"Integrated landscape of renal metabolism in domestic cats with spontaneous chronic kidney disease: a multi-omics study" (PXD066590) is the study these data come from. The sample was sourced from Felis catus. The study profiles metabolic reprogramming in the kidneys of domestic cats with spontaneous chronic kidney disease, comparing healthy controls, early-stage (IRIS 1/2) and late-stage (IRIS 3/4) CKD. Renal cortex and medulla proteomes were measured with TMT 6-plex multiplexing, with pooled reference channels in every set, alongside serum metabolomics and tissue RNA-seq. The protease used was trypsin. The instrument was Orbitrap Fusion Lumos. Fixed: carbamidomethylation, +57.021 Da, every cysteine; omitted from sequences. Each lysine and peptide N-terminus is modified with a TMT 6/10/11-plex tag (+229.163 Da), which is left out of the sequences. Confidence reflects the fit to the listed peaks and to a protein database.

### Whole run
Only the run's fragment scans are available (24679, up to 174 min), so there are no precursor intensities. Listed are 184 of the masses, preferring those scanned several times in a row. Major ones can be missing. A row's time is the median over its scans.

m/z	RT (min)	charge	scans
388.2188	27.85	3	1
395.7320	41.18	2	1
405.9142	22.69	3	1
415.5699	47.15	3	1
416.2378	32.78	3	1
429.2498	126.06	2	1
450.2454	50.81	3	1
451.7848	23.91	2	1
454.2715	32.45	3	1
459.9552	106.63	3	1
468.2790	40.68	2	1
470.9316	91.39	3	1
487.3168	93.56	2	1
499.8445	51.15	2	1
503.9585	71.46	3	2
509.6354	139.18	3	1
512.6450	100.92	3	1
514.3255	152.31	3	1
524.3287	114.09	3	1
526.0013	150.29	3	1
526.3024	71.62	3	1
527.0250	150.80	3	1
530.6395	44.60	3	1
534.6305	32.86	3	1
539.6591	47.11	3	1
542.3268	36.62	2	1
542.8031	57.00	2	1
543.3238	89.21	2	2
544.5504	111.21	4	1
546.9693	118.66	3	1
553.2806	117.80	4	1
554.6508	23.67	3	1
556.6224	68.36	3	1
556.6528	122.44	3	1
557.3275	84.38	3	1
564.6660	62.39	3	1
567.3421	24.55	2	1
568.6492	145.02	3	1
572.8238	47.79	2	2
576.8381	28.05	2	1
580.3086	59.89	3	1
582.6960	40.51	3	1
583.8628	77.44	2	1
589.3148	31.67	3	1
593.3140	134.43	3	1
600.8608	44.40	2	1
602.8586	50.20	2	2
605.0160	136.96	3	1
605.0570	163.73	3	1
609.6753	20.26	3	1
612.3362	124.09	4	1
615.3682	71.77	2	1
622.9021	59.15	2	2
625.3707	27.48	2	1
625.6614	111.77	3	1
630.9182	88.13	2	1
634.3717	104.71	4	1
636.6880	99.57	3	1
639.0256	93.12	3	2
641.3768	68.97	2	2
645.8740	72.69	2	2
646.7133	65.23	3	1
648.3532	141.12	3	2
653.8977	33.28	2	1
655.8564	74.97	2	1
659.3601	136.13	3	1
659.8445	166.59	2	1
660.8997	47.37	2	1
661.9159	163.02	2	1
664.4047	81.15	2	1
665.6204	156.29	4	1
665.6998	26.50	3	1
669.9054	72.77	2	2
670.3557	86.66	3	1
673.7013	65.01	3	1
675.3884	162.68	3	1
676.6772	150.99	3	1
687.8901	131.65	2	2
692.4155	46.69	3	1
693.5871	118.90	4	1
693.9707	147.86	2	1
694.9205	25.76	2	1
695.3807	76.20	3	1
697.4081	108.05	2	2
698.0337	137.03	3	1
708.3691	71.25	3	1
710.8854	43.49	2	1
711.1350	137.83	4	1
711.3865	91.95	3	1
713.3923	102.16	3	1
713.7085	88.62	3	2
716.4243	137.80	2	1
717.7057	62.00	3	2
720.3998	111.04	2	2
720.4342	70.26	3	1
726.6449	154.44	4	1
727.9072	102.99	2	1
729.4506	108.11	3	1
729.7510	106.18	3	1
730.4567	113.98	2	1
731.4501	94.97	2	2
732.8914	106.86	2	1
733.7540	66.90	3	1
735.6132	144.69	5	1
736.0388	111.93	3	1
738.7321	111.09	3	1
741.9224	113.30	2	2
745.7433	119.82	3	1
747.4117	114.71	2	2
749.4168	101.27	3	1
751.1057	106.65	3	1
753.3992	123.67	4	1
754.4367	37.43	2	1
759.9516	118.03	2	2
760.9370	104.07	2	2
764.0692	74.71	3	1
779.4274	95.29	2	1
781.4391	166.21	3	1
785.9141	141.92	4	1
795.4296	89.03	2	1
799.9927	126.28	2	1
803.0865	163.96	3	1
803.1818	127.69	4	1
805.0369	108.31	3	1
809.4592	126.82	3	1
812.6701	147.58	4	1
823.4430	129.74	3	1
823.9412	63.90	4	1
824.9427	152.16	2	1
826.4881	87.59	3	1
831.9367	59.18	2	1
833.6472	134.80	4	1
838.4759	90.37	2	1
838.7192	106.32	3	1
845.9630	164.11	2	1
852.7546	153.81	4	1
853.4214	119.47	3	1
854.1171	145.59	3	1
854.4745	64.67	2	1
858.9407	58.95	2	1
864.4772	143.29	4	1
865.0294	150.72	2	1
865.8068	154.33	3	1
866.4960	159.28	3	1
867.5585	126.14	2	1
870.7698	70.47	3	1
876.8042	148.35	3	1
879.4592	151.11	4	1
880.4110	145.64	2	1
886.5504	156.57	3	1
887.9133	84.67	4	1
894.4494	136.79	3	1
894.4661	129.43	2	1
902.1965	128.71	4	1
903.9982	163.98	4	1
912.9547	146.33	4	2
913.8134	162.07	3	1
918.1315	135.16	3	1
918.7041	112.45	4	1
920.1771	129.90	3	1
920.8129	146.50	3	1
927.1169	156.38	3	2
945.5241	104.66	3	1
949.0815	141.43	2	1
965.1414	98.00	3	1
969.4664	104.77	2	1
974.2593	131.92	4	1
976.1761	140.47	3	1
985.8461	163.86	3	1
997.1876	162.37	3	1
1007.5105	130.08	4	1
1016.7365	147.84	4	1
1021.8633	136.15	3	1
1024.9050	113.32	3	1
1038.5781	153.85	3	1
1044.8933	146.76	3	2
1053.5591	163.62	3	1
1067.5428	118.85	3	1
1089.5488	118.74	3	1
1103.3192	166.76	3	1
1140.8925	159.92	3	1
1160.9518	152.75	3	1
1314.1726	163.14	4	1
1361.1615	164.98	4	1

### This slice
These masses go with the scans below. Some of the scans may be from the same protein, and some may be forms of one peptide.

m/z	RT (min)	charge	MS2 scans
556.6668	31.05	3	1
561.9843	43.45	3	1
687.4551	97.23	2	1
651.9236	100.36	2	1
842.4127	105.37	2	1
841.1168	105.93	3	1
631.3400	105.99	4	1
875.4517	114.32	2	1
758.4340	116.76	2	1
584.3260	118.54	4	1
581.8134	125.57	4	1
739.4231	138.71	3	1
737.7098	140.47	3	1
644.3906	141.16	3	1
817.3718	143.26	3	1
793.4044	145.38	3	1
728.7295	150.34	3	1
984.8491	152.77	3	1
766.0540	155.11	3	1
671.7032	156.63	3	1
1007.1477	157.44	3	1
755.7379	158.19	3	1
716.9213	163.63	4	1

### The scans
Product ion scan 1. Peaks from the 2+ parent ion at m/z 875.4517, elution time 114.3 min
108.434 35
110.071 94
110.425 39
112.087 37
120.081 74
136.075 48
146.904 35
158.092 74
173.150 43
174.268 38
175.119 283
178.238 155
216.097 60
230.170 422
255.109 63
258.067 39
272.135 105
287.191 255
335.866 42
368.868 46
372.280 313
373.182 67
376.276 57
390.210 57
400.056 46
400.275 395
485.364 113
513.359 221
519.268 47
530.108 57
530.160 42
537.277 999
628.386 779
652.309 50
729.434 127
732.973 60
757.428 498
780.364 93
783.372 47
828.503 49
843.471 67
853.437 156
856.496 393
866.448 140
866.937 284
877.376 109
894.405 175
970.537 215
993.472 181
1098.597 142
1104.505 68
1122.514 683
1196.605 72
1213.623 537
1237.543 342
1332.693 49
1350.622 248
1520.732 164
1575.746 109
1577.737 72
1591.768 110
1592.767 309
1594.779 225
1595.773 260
What each peak is:
y1 +R: 175.119
y3 +TN: 390.210
y4 +F: 537.277
y5 +D: 652.309
y6 +Q: 780.364
y7 +N: 894.405
y8 +V: 993.472
y9 +E: 1122.514
y10 +D: 1237.543
y11 +I: 1350.622
b1 +G: 287.191
b2 +L: 400.275
b3 +I: 513.359
b4 +D: 628.386
b5 +E: 757.428
b6 +V: 856.496
b7 +N: 970.537
b8 +Q: 1098.597
b9 +D: 1213.623
y1-NH3: 158.092
y2-NH3: 272.135
y3-NH3: 373.182
y4-H2O: 519.268
y7-NH3: 877.376
y9-H2O: 1104.505
b9-NH3: 1196.605
a2: 372.280
a3: 485.364
a5: 729.434
a6: 828.503
parent-H2O^2: 866.448
parent-NH3^2: 866.937
internal-TN: 216.097
imm(R-NH3): 112.087
imm(F): 120.081
whole tag: 230.170
Top hit: GLIDEVNQDFTNR (0.99)
Protein: Fibrinogen alpha chain (FGA, A0ABI7Z0H7)

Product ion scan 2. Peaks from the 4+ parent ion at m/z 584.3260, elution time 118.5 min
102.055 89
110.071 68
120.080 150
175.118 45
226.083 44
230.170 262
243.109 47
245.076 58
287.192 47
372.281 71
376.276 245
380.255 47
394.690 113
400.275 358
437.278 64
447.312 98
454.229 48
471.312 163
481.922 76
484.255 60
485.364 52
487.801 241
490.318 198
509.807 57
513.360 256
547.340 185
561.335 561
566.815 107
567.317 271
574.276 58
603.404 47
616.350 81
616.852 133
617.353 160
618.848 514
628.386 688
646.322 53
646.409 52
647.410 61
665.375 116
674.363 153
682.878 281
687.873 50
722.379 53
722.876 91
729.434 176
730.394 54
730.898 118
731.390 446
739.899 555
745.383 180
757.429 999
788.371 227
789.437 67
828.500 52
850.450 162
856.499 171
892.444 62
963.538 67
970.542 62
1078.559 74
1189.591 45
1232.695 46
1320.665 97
Against scan 1, the neutral mass is about 584.39 Da heavier. Recurring here: that scan's b1, b2, b3, b4, b5, b6 and b7.
What each peak is:
y1 +K: 376.276
y2 +N: 490.318
y3 +I: 603.404
y4^2 +R: 380.255
y5^2 +N: 437.278
y6^2 +T: 487.801
y7^2 +F: 561.335
y8^2 +D: 618.848
y9^2 +Q: 682.878
y10^2 +N: 739.899
y11^2 +V: 789.437
b1 +G: 287.192
b2 +L: 400.275
b3 +I: 513.360
b4 +D: 628.386
b5 +E: 757.429
b6 +V: 856.499
b7 +N: 970.542
y9-NH3^2: 674.363
y10-H2O^2: 730.898
y10-NH3^2: 731.390
a2: 372.281
a3: 485.364
a5: 729.434
a6: 828.500
internal-NQ: 243.109
internal-DE: 245.076
imm(E): 102.055
imm(F): 120.080
whole tag: 230.170
Top hit: GLIDEVNQDFTNRINK (0.99)
Protein: Fibrinogen alpha chain (FGA, A0ABI7Z0H7)

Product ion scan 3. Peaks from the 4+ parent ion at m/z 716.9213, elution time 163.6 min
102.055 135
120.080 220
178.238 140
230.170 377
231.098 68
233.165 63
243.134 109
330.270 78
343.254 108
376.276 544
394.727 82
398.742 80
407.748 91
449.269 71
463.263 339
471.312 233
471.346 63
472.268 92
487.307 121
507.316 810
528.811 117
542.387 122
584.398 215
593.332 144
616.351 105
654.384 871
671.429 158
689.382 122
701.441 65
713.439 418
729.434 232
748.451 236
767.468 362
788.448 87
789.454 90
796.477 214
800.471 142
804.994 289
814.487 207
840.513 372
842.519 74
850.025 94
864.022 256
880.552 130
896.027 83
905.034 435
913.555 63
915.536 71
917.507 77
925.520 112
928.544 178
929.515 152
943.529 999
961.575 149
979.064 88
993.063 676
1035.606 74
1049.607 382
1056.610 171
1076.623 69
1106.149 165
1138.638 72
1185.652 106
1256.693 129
What each peak is:
y1 +K: 376.276
y2 +M: 507.316
y3 +F: 654.384
y4 +L: 767.468
y5 +L: 880.552
y7 +EE: 1138.638
y8^2 +K: 748.451
y9^2 +L: 804.994
y10^2 +A: 840.513
y11^2 +E: 905.034
y12^2 +I: 961.575
y14^2 +TE: 1076.623
b1 +L: 343.254
b2 +Q: 471.312
b3 +L: 584.398
b4 +E: 713.439
b5 +T: 814.487
b6 +E: 943.529
b7 +I: 1056.610
b8 +E: 1185.652
b9 +A: 1256.693
b11^2 +LK: 864.022
b12^2 +E: 928.544
b13^2 +E: 993.063
b14^2 +L: 1049.607
b15^2 +L: 1106.149
y11-H2O^2: 896.027
b5-H2O: 796.477
b6-H2O: 925.520
a6: 915.536
internal-ET: 231.098
internal-LE: 243.134
internal-LK: 471.346
internal-KE: 487.307
internal-ALK: 542.387
internal-KEE: 616.351
internal-EALK: 671.429
internal-LKEE: 729.434
imm(E): 102.055
imm(F): 120.080
whole tag: 230.170
Top hit: LQLETEIEALKEELLFMK (0.99)
Protein: IF rod domain-containing protein (KRT18, A0ABI8AM73)

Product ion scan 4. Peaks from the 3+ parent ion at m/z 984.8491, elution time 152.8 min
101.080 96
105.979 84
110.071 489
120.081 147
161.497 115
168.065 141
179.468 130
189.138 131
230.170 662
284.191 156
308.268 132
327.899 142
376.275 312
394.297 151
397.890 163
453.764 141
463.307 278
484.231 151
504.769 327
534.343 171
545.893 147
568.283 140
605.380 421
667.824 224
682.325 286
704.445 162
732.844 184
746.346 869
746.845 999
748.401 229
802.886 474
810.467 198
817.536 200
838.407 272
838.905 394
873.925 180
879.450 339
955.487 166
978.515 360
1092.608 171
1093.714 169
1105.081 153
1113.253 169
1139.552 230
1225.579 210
What each peak is:
y1 +K: 376.275
y2 +S: 463.307
y3 +A: 534.343
y4 +A: 605.380
y5 +V: 704.445
y6 +L: 817.536
b4: 748.401
b5 +M: 879.450
b6 +V: 978.515
b8 +CS: 1225.579
b10^2 +HE: 746.346
b11^2 +I: 802.886
b12^2 +A: 838.407
b13^2 +A: 873.925
imm(H): 110.071
imm(F): 120.081
whole tag: 230.170
b10^2 iso1: 746.845
b12^2 iso1: 838.905
Top hit: FEELMVCSHEIAASTAQ[+0.9840]LVAASK picked at isotope +1 (0.75) or FEELMVCSHEIAASTAQLVAASK picked at isotope +2 (0.15)
Protein: Huntingtin interacting protein 1 (HIP1, A0ABI7WAI4)

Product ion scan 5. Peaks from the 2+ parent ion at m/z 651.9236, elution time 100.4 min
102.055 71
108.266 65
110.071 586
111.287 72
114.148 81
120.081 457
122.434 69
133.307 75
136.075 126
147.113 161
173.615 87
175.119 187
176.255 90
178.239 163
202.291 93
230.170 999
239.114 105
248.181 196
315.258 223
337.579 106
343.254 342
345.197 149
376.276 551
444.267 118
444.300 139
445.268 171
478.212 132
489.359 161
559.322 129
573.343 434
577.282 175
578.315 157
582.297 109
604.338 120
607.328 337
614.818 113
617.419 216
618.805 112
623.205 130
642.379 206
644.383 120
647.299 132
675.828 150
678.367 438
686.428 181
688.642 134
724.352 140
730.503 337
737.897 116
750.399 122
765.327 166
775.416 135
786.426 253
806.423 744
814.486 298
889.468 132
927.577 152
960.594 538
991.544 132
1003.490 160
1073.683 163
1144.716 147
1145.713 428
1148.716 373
What each peak is:
y1 +K: 376.276
y2 +L: 489.359
y3 +Q: 617.419
y4 +L: 730.503
y6 +TE: 960.594
b1 +I: 343.254
b2 +T: 444.300
b3 +E: 573.343
b4 +L: 686.428
b5 +Q: 814.486
b6 +L: 927.577
a1: 315.258
imm(E): 102.055
whole tag: 230.170
Top hit: ITELQLK (0.99)
Protein: Nucleoprotein TPR (TPR, A0ABI7WAT2)

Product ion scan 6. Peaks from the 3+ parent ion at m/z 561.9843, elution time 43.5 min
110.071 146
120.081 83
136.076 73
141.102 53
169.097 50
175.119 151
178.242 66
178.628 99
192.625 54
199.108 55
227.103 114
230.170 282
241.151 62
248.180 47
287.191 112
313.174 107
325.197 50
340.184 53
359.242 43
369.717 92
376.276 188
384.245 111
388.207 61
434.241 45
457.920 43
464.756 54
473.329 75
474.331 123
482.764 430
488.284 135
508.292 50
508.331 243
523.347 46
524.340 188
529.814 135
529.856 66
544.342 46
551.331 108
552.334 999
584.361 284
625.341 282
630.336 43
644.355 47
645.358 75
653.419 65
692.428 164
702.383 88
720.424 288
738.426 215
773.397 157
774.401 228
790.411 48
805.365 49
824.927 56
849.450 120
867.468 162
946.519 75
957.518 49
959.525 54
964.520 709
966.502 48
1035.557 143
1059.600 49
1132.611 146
What each peak is:
y1 +R: 175.119
y3 +LA: 359.242
y4 +E: 488.284
y5 +H: 625.341
y5^2: 313.174
y6 +L: 738.426
y6^2: 369.717
y7 +E: 867.468
y7^2: 434.241
y8 +P: 964.520
y8^2: 482.764
y9 +A: 1035.557
y10 +P: 1132.611
b1 +G: 287.191
b2 +P: 384.245
b4 +PA: 552.334
b6 +PA: 720.424
b8 +PE: 946.519
b9 +L: 1059.600
y7-H2O: 849.450
a4: 524.340
a6: 692.428
internal-PA-CO: 141.102
internal-PA: 169.097
internal-PE-CO: 199.108
internal-PE: 227.103
internal-PEL: 340.184
imm(H): 110.071
whole tag: 230.170
Top hit: GPPAPAPELHELAR (0.99)
Protein: IF rod domain-containing protein (NES, A0ABI7WPZ5)

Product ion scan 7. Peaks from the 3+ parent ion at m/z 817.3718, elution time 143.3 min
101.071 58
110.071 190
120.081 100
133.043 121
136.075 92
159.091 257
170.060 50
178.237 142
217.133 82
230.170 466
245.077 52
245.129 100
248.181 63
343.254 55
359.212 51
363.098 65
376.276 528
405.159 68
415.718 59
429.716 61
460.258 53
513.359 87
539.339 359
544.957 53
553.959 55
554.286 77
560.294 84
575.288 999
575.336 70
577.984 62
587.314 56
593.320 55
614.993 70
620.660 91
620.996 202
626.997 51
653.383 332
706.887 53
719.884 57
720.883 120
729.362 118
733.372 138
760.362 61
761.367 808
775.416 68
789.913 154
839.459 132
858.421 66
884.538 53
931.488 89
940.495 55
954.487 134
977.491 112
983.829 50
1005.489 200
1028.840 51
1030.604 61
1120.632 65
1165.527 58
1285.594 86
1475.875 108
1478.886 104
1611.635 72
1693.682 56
What each peak is:
y1 +K: 376.276
y2 +Y: 539.339
y3 +N: 653.383
y4 +W: 839.459
y5 +D: 954.487
y8 +SDE: 1285.594
b1 +E: 359.212
b2 +T: 460.258
b3 +D: 575.288
b4 +W: 761.367
b5 +P: 858.421
b6 +F: 1005.489
b7 +C: 1165.527
b11: 1611.635
a4: 733.372
a6: 977.491
internal-PF-CO: 217.133
internal-DE: 245.077
internal-PF: 245.129
internal-CSD: 363.098
internal-PFC: 405.159
imm(F): 120.081
imm(C(cam)): 133.043
imm(Y): 136.075
imm(W): 159.091
whole tag: 230.170
Top hit: ETDWPFCSDEDWNYK (0.99)
Protein: Fibrinogen alpha chain (FGA, A0ABI7Z0H7)

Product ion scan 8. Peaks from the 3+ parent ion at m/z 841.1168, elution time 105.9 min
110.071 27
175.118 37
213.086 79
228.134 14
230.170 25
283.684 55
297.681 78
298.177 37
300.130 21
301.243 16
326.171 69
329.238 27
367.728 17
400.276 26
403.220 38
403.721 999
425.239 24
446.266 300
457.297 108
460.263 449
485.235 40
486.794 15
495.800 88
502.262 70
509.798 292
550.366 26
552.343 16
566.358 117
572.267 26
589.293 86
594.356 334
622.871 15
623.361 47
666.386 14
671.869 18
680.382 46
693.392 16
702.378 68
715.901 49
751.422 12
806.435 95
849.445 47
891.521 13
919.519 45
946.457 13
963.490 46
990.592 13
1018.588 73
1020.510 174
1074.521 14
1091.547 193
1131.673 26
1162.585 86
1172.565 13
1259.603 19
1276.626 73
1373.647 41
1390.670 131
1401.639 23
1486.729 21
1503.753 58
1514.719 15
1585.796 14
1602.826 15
What each peak is:
y1 +R: 175.118
y4 +PTE: 502.262
y5 +S: 589.293
y6 +I: 702.378
y7 +F: 849.445
y8 +N: 963.490
y9 +G: 1020.510
y10 +A: 1091.547
y11 +A: 1162.585
y12 +N: 1276.626
y13 +N: 1390.670
y14 +I: 1503.753
y15 +V: 1602.826
b1 +V: 329.238
b2 +A: 400.276
b3 +G: 457.297
b4 +H: 594.356
b4^2: 297.681
b6 +PD: 806.435
b6^2: 403.721
b7 +I: 919.519
b7^2: 460.263
b8 +V: 1018.588
b8^2: 509.798
b9 +I: 1131.673
b10^2 +N: 623.361
b11^2 +N: 680.382
b12^2 +A: 715.901
b13^2 +A: 751.422
y4-NH3: 485.235
y5-NH3: 572.267
y8-NH3: 946.457
y10-NH3: 1074.521
y12-NH3: 1259.603
y13-NH3: 1373.647
y14-NH3: 1486.729
y15-NH3: 1585.796
b11-NH3^2: 671.869
a1: 301.243
a4: 566.358
a7: 891.521
a8: 990.592
internal-PD: 213.086
internal-IN: 228.134
internal-ISP: 298.177
internal-NNA: 300.130
internal-PDI: 326.171
internal-PDIV: 425.239
imm(H): 110.071
whole tag: 230.170
Top hit: VAGHPDIVINNAAGNFISPTER (0.99)
Protein: 2,4-dienoyl-CoA reductase 1 (NADK, A0ABI7YMC4)

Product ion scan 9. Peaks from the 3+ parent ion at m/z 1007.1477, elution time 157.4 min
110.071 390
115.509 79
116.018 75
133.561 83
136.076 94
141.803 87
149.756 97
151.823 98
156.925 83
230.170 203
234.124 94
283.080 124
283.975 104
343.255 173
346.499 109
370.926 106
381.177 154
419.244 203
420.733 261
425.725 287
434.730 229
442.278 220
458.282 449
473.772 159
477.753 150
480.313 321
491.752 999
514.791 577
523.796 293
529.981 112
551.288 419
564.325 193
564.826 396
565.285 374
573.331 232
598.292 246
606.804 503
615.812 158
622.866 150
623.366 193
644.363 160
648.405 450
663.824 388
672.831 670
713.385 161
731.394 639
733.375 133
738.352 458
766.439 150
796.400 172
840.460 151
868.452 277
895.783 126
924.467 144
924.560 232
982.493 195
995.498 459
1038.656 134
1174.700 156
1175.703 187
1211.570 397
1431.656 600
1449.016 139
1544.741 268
What each peak is:
y3 +LMR: 419.244
y6 +FTE: 796.400
y7 +Q: 924.467
y8 +A: 995.498
y10 +TD: 1211.570
y12 +GY: 1431.656
y13 +L: 1544.741
b1 +L: 343.255
b2 +D: 458.282
b3 +W: 644.363
b4 +S: 731.394
b5 +H: 868.452
b5^2: 434.730
b6 +N: 982.493
b6^2: 491.752
b7^2 +F: 565.285
b8^2 +T: 615.812
b9^2 +N: 672.831
b10^2 +M: 738.352
b4-H2O: 713.385
b5-H2O^2: 425.725
b8-H2O^2: 606.804
b9-H2O^2: 663.824
a5: 840.460
imm(H): 110.071
imm(Y): 136.076
whole tag: 230.170
Top hit: LDWSHNFTNMLGYTDAQFTELMR (0.99)
Protein: Citrate synthase (CS, A0ABI7ZYG6)

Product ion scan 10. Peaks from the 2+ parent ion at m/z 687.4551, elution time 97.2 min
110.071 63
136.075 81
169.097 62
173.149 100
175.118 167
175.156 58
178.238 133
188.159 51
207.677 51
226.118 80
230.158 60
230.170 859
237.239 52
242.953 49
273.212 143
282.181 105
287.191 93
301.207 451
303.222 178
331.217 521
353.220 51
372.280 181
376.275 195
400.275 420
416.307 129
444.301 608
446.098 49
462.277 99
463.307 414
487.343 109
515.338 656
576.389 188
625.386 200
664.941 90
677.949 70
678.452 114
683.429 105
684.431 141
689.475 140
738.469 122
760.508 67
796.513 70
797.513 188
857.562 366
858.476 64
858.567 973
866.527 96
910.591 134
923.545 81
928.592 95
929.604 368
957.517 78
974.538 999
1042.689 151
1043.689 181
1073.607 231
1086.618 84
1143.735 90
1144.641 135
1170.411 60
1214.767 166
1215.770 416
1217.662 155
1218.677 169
What each peak is:
y1 +K: 376.275
y2 +S: 463.307
y3 +I: 576.389
y4 +L: 689.475
b1 +A: 301.207
b4 +LNR: 684.431
b5 +L: 797.513
b6 +I: 910.591
a1: 273.212
parent-H2O^2: 677.949
whole tag: 230.170
parent-H2O^2 iso1: 678.452
Top hit: ALNRLISK picked at isotope +1 (0.35) or TLKELRR (0.15) or TIKELRR (0.05)
Probable co-eluting peptide: AVPQLQGYLR, charge 2, m/z 687.41; its peaks: y1 175.118, b2 400.275, b4 625.386, b5 738.469, b6 866.527, b7 923.545, y8 974.538, y9 1073.607, b8 1086.618

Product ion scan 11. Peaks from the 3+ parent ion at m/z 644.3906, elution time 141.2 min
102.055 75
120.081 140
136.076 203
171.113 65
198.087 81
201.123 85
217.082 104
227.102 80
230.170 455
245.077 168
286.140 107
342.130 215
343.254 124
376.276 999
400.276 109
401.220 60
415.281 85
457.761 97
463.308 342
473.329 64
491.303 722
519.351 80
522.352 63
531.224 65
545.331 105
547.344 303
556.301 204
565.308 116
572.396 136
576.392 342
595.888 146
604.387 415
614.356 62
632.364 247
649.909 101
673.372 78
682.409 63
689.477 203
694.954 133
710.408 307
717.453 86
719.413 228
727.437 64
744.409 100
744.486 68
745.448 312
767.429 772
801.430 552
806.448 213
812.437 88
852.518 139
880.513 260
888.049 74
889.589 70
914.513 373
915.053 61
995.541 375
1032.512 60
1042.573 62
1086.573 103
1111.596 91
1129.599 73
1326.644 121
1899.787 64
What each peak is:
y1 +K: 376.276
y2 +S: 463.308
y3 +L: 576.392
y4 +L: 689.477
y6 +SL: 889.589
b1 +L: 343.254
b4 +SEN: 673.372
b5 +A: 744.409
b6 +G: 801.430
b7 +I: 914.513
b8 +Q: 1042.573
b9 +S: 1129.599
b9-H2O: 1111.596
imm(E): 102.055
whole tag: 230.170
Top hit: LSENAGIQSLLLSK (0.99)
Protein: Retinoic acid induced 14 (RAI14, A0ABI7Y6W0)

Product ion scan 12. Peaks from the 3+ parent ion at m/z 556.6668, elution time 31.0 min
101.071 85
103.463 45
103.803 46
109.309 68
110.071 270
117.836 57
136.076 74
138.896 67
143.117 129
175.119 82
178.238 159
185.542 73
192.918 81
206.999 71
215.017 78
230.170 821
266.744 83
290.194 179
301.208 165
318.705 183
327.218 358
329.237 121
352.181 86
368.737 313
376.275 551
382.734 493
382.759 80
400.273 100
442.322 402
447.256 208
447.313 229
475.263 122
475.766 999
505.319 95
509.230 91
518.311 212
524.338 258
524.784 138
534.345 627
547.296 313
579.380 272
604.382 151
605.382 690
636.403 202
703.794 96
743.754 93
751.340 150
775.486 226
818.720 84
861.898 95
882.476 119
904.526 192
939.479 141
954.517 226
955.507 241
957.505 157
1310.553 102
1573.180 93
What each peak is:
y1 +K: 376.275
y2 +A: 447.313
y3 +S: 534.345
y4 +A: 605.382
y6 +GL: 775.486
y7 +E: 904.526
b2 +LV: 442.322
b3 +H: 579.380
b3^2: 290.194
b4 +G: 636.403
b4^2: 318.705
b5^2 +Q: 382.734
b6^2 +E: 447.256
b7^2 +G: 475.766
imm(Q): 101.071
imm(H): 110.071
whole tag: 230.170
Top hit: LVHGQEGLASAK (0.98)
Protein: Tyrosine--tRNA ligase (YARS2, A0ABI7Y5A3)

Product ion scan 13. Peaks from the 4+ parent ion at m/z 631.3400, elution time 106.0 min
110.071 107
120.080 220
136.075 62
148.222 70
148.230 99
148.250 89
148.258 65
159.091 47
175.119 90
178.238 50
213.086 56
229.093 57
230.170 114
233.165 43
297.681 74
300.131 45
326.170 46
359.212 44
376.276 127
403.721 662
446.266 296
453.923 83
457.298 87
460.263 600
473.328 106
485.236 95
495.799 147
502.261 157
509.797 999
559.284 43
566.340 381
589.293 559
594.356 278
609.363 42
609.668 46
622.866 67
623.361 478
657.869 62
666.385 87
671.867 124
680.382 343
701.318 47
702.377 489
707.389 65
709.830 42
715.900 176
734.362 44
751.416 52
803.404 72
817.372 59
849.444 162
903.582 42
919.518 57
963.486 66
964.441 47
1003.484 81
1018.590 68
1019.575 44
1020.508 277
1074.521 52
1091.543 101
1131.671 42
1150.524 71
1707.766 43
What each peak is:
y1 +R: 175.119
y4 +PTE: 502.261
y5 +S: 589.293
y6 +I: 702.377
y7 +F: 849.444
y8 +N: 963.486
y9 +G: 1020.508
y10 +A: 1091.543
b3 +VAG: 457.298
b4 +H: 594.356
b4^2: 297.681
b6^2 +PD: 403.721
b7 +I: 919.518
b7^2: 460.263
b8 +V: 1018.590
b8^2: 509.797
b9 +I: 1131.671
b9^2: 566.340
b10^2 +N: 623.361
b11^2 +N: 680.382
b12^2 +A: 715.900
b13^2 +A: 751.416
y4-NH3: 485.236
y9-NH3: 1003.484
y10-NH3: 1074.521
b11-NH3^2: 671.867
b12-NH3^2: 707.389
internal-PD: 213.086
internal-NN: 229.093
internal-NNA: 300.131
internal-PDI: 326.170
imm(H): 110.071
imm(F): 120.080
whole tag: 230.170
Top hit: VAGHPDIVINNAAGNFISPTER picked at isotope +1 (0.99)
Protein: 2,4-dienoyl-CoA reductase 1 (NADK, A0ABI7YMC4)

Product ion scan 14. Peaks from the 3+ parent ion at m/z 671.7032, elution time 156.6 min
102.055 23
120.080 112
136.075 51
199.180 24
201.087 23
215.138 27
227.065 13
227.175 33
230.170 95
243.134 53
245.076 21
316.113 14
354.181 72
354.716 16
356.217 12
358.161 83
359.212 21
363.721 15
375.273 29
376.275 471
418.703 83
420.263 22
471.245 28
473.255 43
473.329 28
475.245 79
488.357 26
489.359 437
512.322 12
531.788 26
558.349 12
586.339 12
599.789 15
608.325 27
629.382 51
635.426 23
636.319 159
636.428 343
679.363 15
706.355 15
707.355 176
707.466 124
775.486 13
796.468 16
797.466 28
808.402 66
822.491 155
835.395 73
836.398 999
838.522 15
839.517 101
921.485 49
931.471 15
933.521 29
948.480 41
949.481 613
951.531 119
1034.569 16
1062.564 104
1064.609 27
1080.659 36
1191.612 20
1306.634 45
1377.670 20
What each peak is:
y1 +K: 376.275
y2 +L: 489.359
y3 +F: 636.428
y4 +A: 707.466
y5 +D: 822.491
y6 +E: 951.531
y7 +L: 1064.609
b1 +E: 359.212
b2 +N: 473.255
b3 +Y: 636.319
b4 +A: 707.355
b5 +E: 836.398
b6 +L: 949.481
b7 +L: 1062.564
b8 +E: 1191.612
b9 +D: 1306.634
b10 +A: 1377.670
y6-H2O: 933.521
b6-H2O: 931.471
a3: 608.325
a4: 679.363
a5: 808.402
a6: 921.485
a7: 1034.569
internal-LL-CO: 199.180
internal-AE: 201.087
internal-EL-CO: 215.138
internal-ED-H2O: 227.065
internal-LL: 227.175
internal-EL: 243.134
internal-ED: 245.076
internal-EDA: 316.113
internal-ELL: 356.217
internal-LED: 358.161
internal-LLED: 471.245
imm(E): 102.055
imm(F): 120.080
imm(Y): 136.075
whole tag: 230.170
Top hit: ENYAELLEDAFLK (0.99)
Protein: VWFA domain-containing protein (COL6A1, A0ABI8AFY4)

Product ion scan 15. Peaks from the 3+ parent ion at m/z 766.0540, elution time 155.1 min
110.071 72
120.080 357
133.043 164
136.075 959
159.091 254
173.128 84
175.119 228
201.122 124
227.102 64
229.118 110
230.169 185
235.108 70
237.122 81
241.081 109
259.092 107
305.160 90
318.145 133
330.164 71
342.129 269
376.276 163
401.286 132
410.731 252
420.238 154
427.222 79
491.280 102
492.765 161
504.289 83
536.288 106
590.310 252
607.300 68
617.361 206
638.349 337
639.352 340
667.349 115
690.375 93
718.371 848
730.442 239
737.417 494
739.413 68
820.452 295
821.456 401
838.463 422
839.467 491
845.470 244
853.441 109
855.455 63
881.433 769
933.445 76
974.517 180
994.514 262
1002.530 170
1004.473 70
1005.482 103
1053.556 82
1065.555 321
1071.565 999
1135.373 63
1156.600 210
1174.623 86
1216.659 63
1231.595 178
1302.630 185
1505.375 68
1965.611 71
What each peak is:
y1 +R: 175.119
y3 +LL: 401.286
y5 +SE: 617.361
y6 +I: 730.442
y7 +D: 845.470
y8 +E: 974.517
y9 +P: 1071.565
y9^2: 536.288
y10 +C: 1231.595
y11 +A: 1302.630
b3 +SWS: 590.310
b4 +Q: 718.371
b5 +Y: 881.433
b6 +L: 994.514
b7 +A: 1065.555
y9-H2O: 1053.556
y10-H2O^2: 607.300
a4: 690.375
a5: 853.441
internal-IS-CO: 173.128
internal-IS: 201.122
internal-PE: 227.102
internal-DI: 229.118
internal-ISE: 330.164
internal-PED: 342.129
imm(C(cam)): 133.043
imm(Y): 136.075
imm(W): 159.091
whole tag: 230.169
Top hit: SWSQYLACPEDISELLR (0.99)
Protein: Huntingtin interacting protein 1 (HIP1, A0ABI7WAI4)

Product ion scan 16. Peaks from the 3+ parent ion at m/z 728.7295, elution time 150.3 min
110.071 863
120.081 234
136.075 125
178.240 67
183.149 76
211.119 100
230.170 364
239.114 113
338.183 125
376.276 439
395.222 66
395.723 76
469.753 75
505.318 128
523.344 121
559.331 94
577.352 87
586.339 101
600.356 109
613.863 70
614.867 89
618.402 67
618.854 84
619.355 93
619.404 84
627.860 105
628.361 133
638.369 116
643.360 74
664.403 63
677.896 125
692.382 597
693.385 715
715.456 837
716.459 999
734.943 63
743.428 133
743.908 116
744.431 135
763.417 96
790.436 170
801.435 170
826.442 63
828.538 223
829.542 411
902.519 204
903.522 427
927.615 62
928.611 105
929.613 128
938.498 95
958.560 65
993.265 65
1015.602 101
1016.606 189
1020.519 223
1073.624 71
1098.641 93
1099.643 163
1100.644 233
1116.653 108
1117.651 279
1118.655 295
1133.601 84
What each peak is:
y1 +K: 376.276
y3 +FD: 638.369
y4 +Y: 801.435
y5 +H: 938.498
y5^2: 469.753
b3 +EQL: 600.356
b4 +Y: 763.417
b6 +QE: 1020.519
b7 +I: 1133.601
b9^2 +IH: 692.382
imm(H): 110.071
imm(F): 120.081
imm(Y): 136.075
whole tag: 230.170
Top hit: EQLYQEIIHYFDK (0.98)
Protein: Dedicator of cytokinesis 1 (DOCK1, A0ABI7X6X3)
Probable co-eluting peptide: FSLDPLITHVLPLEK, charge 3, m/z 727.44; its peaks: y2 505.318, b3 577.352, y3 618.402, y4 715.456, y5 828.538, b6 902.519, b7 1015.602, b8 1116.653

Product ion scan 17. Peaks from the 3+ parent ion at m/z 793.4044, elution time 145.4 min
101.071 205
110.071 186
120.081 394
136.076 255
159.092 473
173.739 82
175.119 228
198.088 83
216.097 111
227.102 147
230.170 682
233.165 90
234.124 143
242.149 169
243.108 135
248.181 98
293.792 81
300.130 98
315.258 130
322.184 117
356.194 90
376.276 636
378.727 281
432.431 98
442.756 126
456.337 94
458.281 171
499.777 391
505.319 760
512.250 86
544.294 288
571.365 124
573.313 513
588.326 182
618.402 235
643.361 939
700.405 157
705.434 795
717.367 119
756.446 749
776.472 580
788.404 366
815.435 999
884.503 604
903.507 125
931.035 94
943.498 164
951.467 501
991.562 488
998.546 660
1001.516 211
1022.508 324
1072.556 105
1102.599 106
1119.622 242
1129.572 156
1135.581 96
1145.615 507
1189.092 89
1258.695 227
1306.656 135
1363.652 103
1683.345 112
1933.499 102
What each peak is:
y1 +R: 175.119
y4 +YHL: 588.326
y5 +E: 717.367
y6 +A: 788.404
y7 +Y: 951.467
y8 +A: 1022.508
y9 +L: 1135.581
y11 +GN: 1306.656
b2 +VE: 458.281
b3 +L: 571.365
b4 +E: 700.405
b5 +D: 815.435
b6 +W: 1001.516
b7 +A: 1072.556
b8 +G: 1129.572
internal-AGN: 243.108
internal-AGNL: 356.194
imm(H): 110.071
imm(Y): 136.076
imm(W): 159.092
whole tag: 230.170
Top hit: VELEDWAGNLAYAEYHLR (0.99)
Protein: Fibrinogen alpha chain (FGA, A0ABI7Z0H7)

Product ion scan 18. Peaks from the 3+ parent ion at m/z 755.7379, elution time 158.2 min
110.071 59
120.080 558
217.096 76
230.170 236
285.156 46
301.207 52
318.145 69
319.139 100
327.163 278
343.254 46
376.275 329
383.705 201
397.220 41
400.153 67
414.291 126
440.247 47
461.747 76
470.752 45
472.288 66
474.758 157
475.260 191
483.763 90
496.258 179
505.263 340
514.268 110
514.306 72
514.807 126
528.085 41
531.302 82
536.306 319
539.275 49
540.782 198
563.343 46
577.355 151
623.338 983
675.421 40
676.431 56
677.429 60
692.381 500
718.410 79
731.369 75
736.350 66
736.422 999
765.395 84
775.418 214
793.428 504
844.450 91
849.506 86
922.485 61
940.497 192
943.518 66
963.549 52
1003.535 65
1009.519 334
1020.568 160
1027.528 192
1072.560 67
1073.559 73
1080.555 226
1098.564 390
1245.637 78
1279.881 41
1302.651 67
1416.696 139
What each peak is:
y1 +K: 376.275
y2 +C: 536.306
y3 +S: 623.338
y4 +L: 736.422
y5 +I: 849.506
y6 +N: 963.549
y7 +G: 1020.568
b1 +A: 301.207
b2 +L: 414.291
b3 +Y: 577.355
b4 +D: 692.381
b5 +T: 793.428
b6 +F: 940.497
b7 +S: 1027.528
b8 +A: 1098.564
b9 +F: 1245.637
b10 +G: 1302.651
b11 +N: 1416.696
y4-H2O: 718.410
y7-NH3: 1003.535
b5-H2O: 775.418
b6-H2O: 922.485
b7-H2O: 1009.519
b8-H2O: 1080.555
internal-GNI: 285.156
internal-FGN: 319.139
imm(F): 120.080
whole tag: 230.170
Top hit: ALYDTFSAFGNILSCK (0.99)
Protein: Polyadenylate-binding protein (PABPC4, A0ABI8AH50)

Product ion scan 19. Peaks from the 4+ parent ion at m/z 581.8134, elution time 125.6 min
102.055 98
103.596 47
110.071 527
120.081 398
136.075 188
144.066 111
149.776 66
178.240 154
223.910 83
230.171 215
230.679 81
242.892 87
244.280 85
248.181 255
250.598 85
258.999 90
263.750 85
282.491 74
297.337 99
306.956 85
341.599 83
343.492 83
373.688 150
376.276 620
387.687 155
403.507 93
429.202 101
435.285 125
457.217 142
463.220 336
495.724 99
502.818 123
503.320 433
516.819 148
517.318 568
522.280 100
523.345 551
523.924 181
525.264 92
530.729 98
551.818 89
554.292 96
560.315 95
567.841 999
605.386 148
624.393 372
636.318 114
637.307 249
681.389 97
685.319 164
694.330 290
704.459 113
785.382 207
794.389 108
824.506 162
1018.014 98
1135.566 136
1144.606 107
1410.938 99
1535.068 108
What each peak is:
y1 +K: 376.276
y2 +F: 523.345
y3 +T: 624.393
y5 +SL: 824.506
b2 +YE: 522.280
b3 +D: 637.307
b4^2 +H: 387.687
b7 +TIF: 1135.566
b9^2 +HD: 694.330
b9^3: 463.220
b11^2 +IS: 794.389
b5-H2O^2: 429.202
b9-H2O^2: 685.319
b11-H2O^2: 785.382
imm(E): 102.055
imm(H): 110.071
imm(F): 120.081
imm(Y): 136.075
whole tag: 230.171
Top hit: YEDHTIFHDISLTFK (0.99)
Protein: Small ribosomal subunit protein uS5m (A0ABI7XX25)

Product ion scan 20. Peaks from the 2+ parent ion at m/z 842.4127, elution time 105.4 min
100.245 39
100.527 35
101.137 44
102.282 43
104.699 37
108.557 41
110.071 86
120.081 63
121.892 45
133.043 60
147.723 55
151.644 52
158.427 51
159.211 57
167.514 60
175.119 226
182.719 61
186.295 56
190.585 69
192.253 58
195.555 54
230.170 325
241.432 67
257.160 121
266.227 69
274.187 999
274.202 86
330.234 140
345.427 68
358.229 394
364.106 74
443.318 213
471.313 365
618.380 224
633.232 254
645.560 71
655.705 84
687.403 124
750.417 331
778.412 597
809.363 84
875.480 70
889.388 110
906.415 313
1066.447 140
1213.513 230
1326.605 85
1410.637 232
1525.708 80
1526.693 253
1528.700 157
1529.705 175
What each peak is:
y1 +R: 175.119
y2 +V: 274.187
y6: 809.363
y7 +P: 906.415
y8 +C: 1066.447
y9 +F: 1213.513
y10 +I: 1326.605
b2 +GA: 358.229
b3 +I: 471.313
b4 +F: 618.380
b5 +C: 778.412
b10: 1410.637
y2-NH3: 257.160
y7-NH3: 889.388
a2: 330.234
a3: 443.318
a5: 750.417
internal-PPCYD: 633.232
imm(F): 120.081
imm(C(cam)): 133.043
whole tag: 230.170
Top hit: GAIFCPPCYDVR (0.99)
Protein: PDZ and LIM domain protein 7 (PDLIM7, A0ABI7Y8F4)

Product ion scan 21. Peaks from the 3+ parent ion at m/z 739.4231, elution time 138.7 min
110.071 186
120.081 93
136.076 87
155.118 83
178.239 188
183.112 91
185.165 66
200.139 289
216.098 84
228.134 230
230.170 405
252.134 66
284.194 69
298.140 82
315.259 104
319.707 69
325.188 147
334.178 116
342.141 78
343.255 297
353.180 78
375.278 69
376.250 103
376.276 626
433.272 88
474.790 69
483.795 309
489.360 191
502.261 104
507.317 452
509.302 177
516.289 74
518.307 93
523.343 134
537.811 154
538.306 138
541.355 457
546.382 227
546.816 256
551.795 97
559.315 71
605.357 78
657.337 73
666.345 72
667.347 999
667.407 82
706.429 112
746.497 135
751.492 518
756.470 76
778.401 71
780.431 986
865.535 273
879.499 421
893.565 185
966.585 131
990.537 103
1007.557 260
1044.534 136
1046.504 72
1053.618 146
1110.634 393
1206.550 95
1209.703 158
What each peak is:
y1 +K: 376.276
y2 +M: 507.317
y3 +C: 667.347
y3^2: 334.178
y4 +I: 780.431
y5 +V: 879.499
y6 +Q: 1007.557
b1 +I: 343.255
b3 +PT: 541.355
b5 +PL: 751.492
b6 +N: 865.535
b7 +T: 966.585
b8 +S: 1053.618
b9 +G: 1110.634
b10 +V: 1209.703
y6-NH3: 990.537
b3-H2O: 523.343
a1: 315.259
internal-LN-CO: 200.139
internal-NT: 216.098
internal-LN: 228.134
internal-PLN: 325.188
whole tag: 230.170
Top hit: IPTPLNTSGVQVICMK (0.99)
Protein: AP-2 complex subunit mu (AP2M1, A0ABI7Z592)

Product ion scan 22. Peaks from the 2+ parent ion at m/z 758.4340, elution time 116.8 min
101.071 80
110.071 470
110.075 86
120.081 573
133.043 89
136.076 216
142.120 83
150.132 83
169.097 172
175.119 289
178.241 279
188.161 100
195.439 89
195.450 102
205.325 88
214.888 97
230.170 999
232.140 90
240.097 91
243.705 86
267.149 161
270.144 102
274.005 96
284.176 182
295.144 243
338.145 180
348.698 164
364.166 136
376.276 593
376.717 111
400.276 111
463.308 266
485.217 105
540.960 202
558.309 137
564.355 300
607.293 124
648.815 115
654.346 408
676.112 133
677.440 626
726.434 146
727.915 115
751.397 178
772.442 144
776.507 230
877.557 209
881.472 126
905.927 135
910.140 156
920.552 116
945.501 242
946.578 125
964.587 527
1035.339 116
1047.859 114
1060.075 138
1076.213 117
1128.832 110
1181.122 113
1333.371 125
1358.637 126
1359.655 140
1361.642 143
What each peak is: -
Top hit: unassigned

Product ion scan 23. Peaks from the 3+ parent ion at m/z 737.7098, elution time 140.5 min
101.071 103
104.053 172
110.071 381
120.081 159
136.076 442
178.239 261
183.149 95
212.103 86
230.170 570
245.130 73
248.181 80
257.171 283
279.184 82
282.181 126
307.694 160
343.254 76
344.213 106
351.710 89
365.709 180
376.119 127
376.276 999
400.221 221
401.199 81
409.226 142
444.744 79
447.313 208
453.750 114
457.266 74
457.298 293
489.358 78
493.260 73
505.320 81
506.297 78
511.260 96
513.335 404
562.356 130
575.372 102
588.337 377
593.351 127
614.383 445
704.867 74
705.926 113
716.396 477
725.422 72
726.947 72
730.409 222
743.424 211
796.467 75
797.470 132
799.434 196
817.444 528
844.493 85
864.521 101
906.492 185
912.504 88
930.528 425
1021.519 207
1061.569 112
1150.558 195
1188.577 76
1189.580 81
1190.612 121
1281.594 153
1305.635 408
What each peak is:
y1 +K: 376.276
y2 +H: 513.335
y2^2: 257.171
y3 +T: 614.383
y3^2: 307.694
y4 +E: 743.424
y5 +Y: 906.492
y5^2: 453.750
y6 +D: 1021.519
y6^2: 511.260
y7 +E: 1150.558
y8 +M: 1281.594
b1 +N: 344.213
b2 +L: 457.298
b3 +M: 588.337
b4 +Q: 716.396
b5 +T: 817.444
b6 +L: 930.528
b7 +M: 1061.569
b8 +E: 1190.612
b9 +D: 1305.635
y5-H2O^2: 444.744
b5-H2O: 799.434
internal-LM: 245.130
internal-MED: 376.119
imm(Q): 101.071
imm(M): 104.053
imm(H): 110.071
imm(Y): 136.076
whole tag: 230.170
Top hit: NLMQTLMEDYETHK (0.99)
Protein: A-kinase anchor protein 2 C-terminal domain-containing protein (PALM2AKAP2, A0ABI7WIE6)

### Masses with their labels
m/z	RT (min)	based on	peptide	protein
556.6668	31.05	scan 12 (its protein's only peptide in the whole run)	LVHGQEGLASAK	YARS2 (rests on one peptide)
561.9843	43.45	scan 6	GPPAPAPELHELAR	NES
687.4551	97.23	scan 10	ALNRLISK picked at isotope +1 (only a guess)	-
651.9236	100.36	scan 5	ITELQLK	TPR
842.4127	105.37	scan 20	GAIFCPPCYDVR	PDLIM7
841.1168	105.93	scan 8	VAGHPDIVINNAAGNFISPTER	NADK
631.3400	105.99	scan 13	VAGHPDIVINNAAGNFISPTER picked at isotope +1	NADK
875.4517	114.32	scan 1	GLIDEVNQDFTNR	FGA
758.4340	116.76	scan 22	unknown	-
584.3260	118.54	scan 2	GLIDEVNQDFTNRINK	FGA
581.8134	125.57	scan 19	YEDHTIFHDISLTFK	Small ribosomal subunit protein uS5m (A0ABI7XX25)
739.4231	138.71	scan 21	IPTPLNTSGVQVICMK	AP2M1
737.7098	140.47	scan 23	NLMQTLMEDYETHK	PALM2AKAP2
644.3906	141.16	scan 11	LSENAGIQSLLLSK	RAI14
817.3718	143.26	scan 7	ETDWPFCSDEDWNYK	FGA
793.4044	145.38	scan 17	VELEDWAGNLAYAEYHLR	FGA
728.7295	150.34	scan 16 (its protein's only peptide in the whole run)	EQLYQEIIHYFDK	DOCK1 (rests on one peptide)
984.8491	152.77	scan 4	FEELMVCSHEIAASTAQ[+0.9840]LVAASK picked at isotope +1 (uncertain)	HIP1
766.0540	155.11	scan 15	SWSQYLACPEDISELLR	HIP1
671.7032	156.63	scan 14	ENYAELLEDAFLK	COL6A1
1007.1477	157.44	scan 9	LDWSHNFTNMLGYTDAQFTELMR	Citrate synthase (A0ABI7ZYG6)
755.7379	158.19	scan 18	ALYDTFSAFGNILSCK	PABPC4
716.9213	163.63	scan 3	LQLETEIEALKEELLFMK	KRT18

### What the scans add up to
- Scans 1, 2, 7 and 17: 4 peptides of Fibrinogen alpha chain (FGA, A0ABI7Z0H7). These scans cover residues 49-63, 72-87 and 757-774 of its 901 residues.
- Scans 4 and 15: 2 peptides of Huntingtin interacting protein 1 (HIP1, A0ABI7WAI4). These scans cover residues 674-690 and 899-921 of its 1036 residues.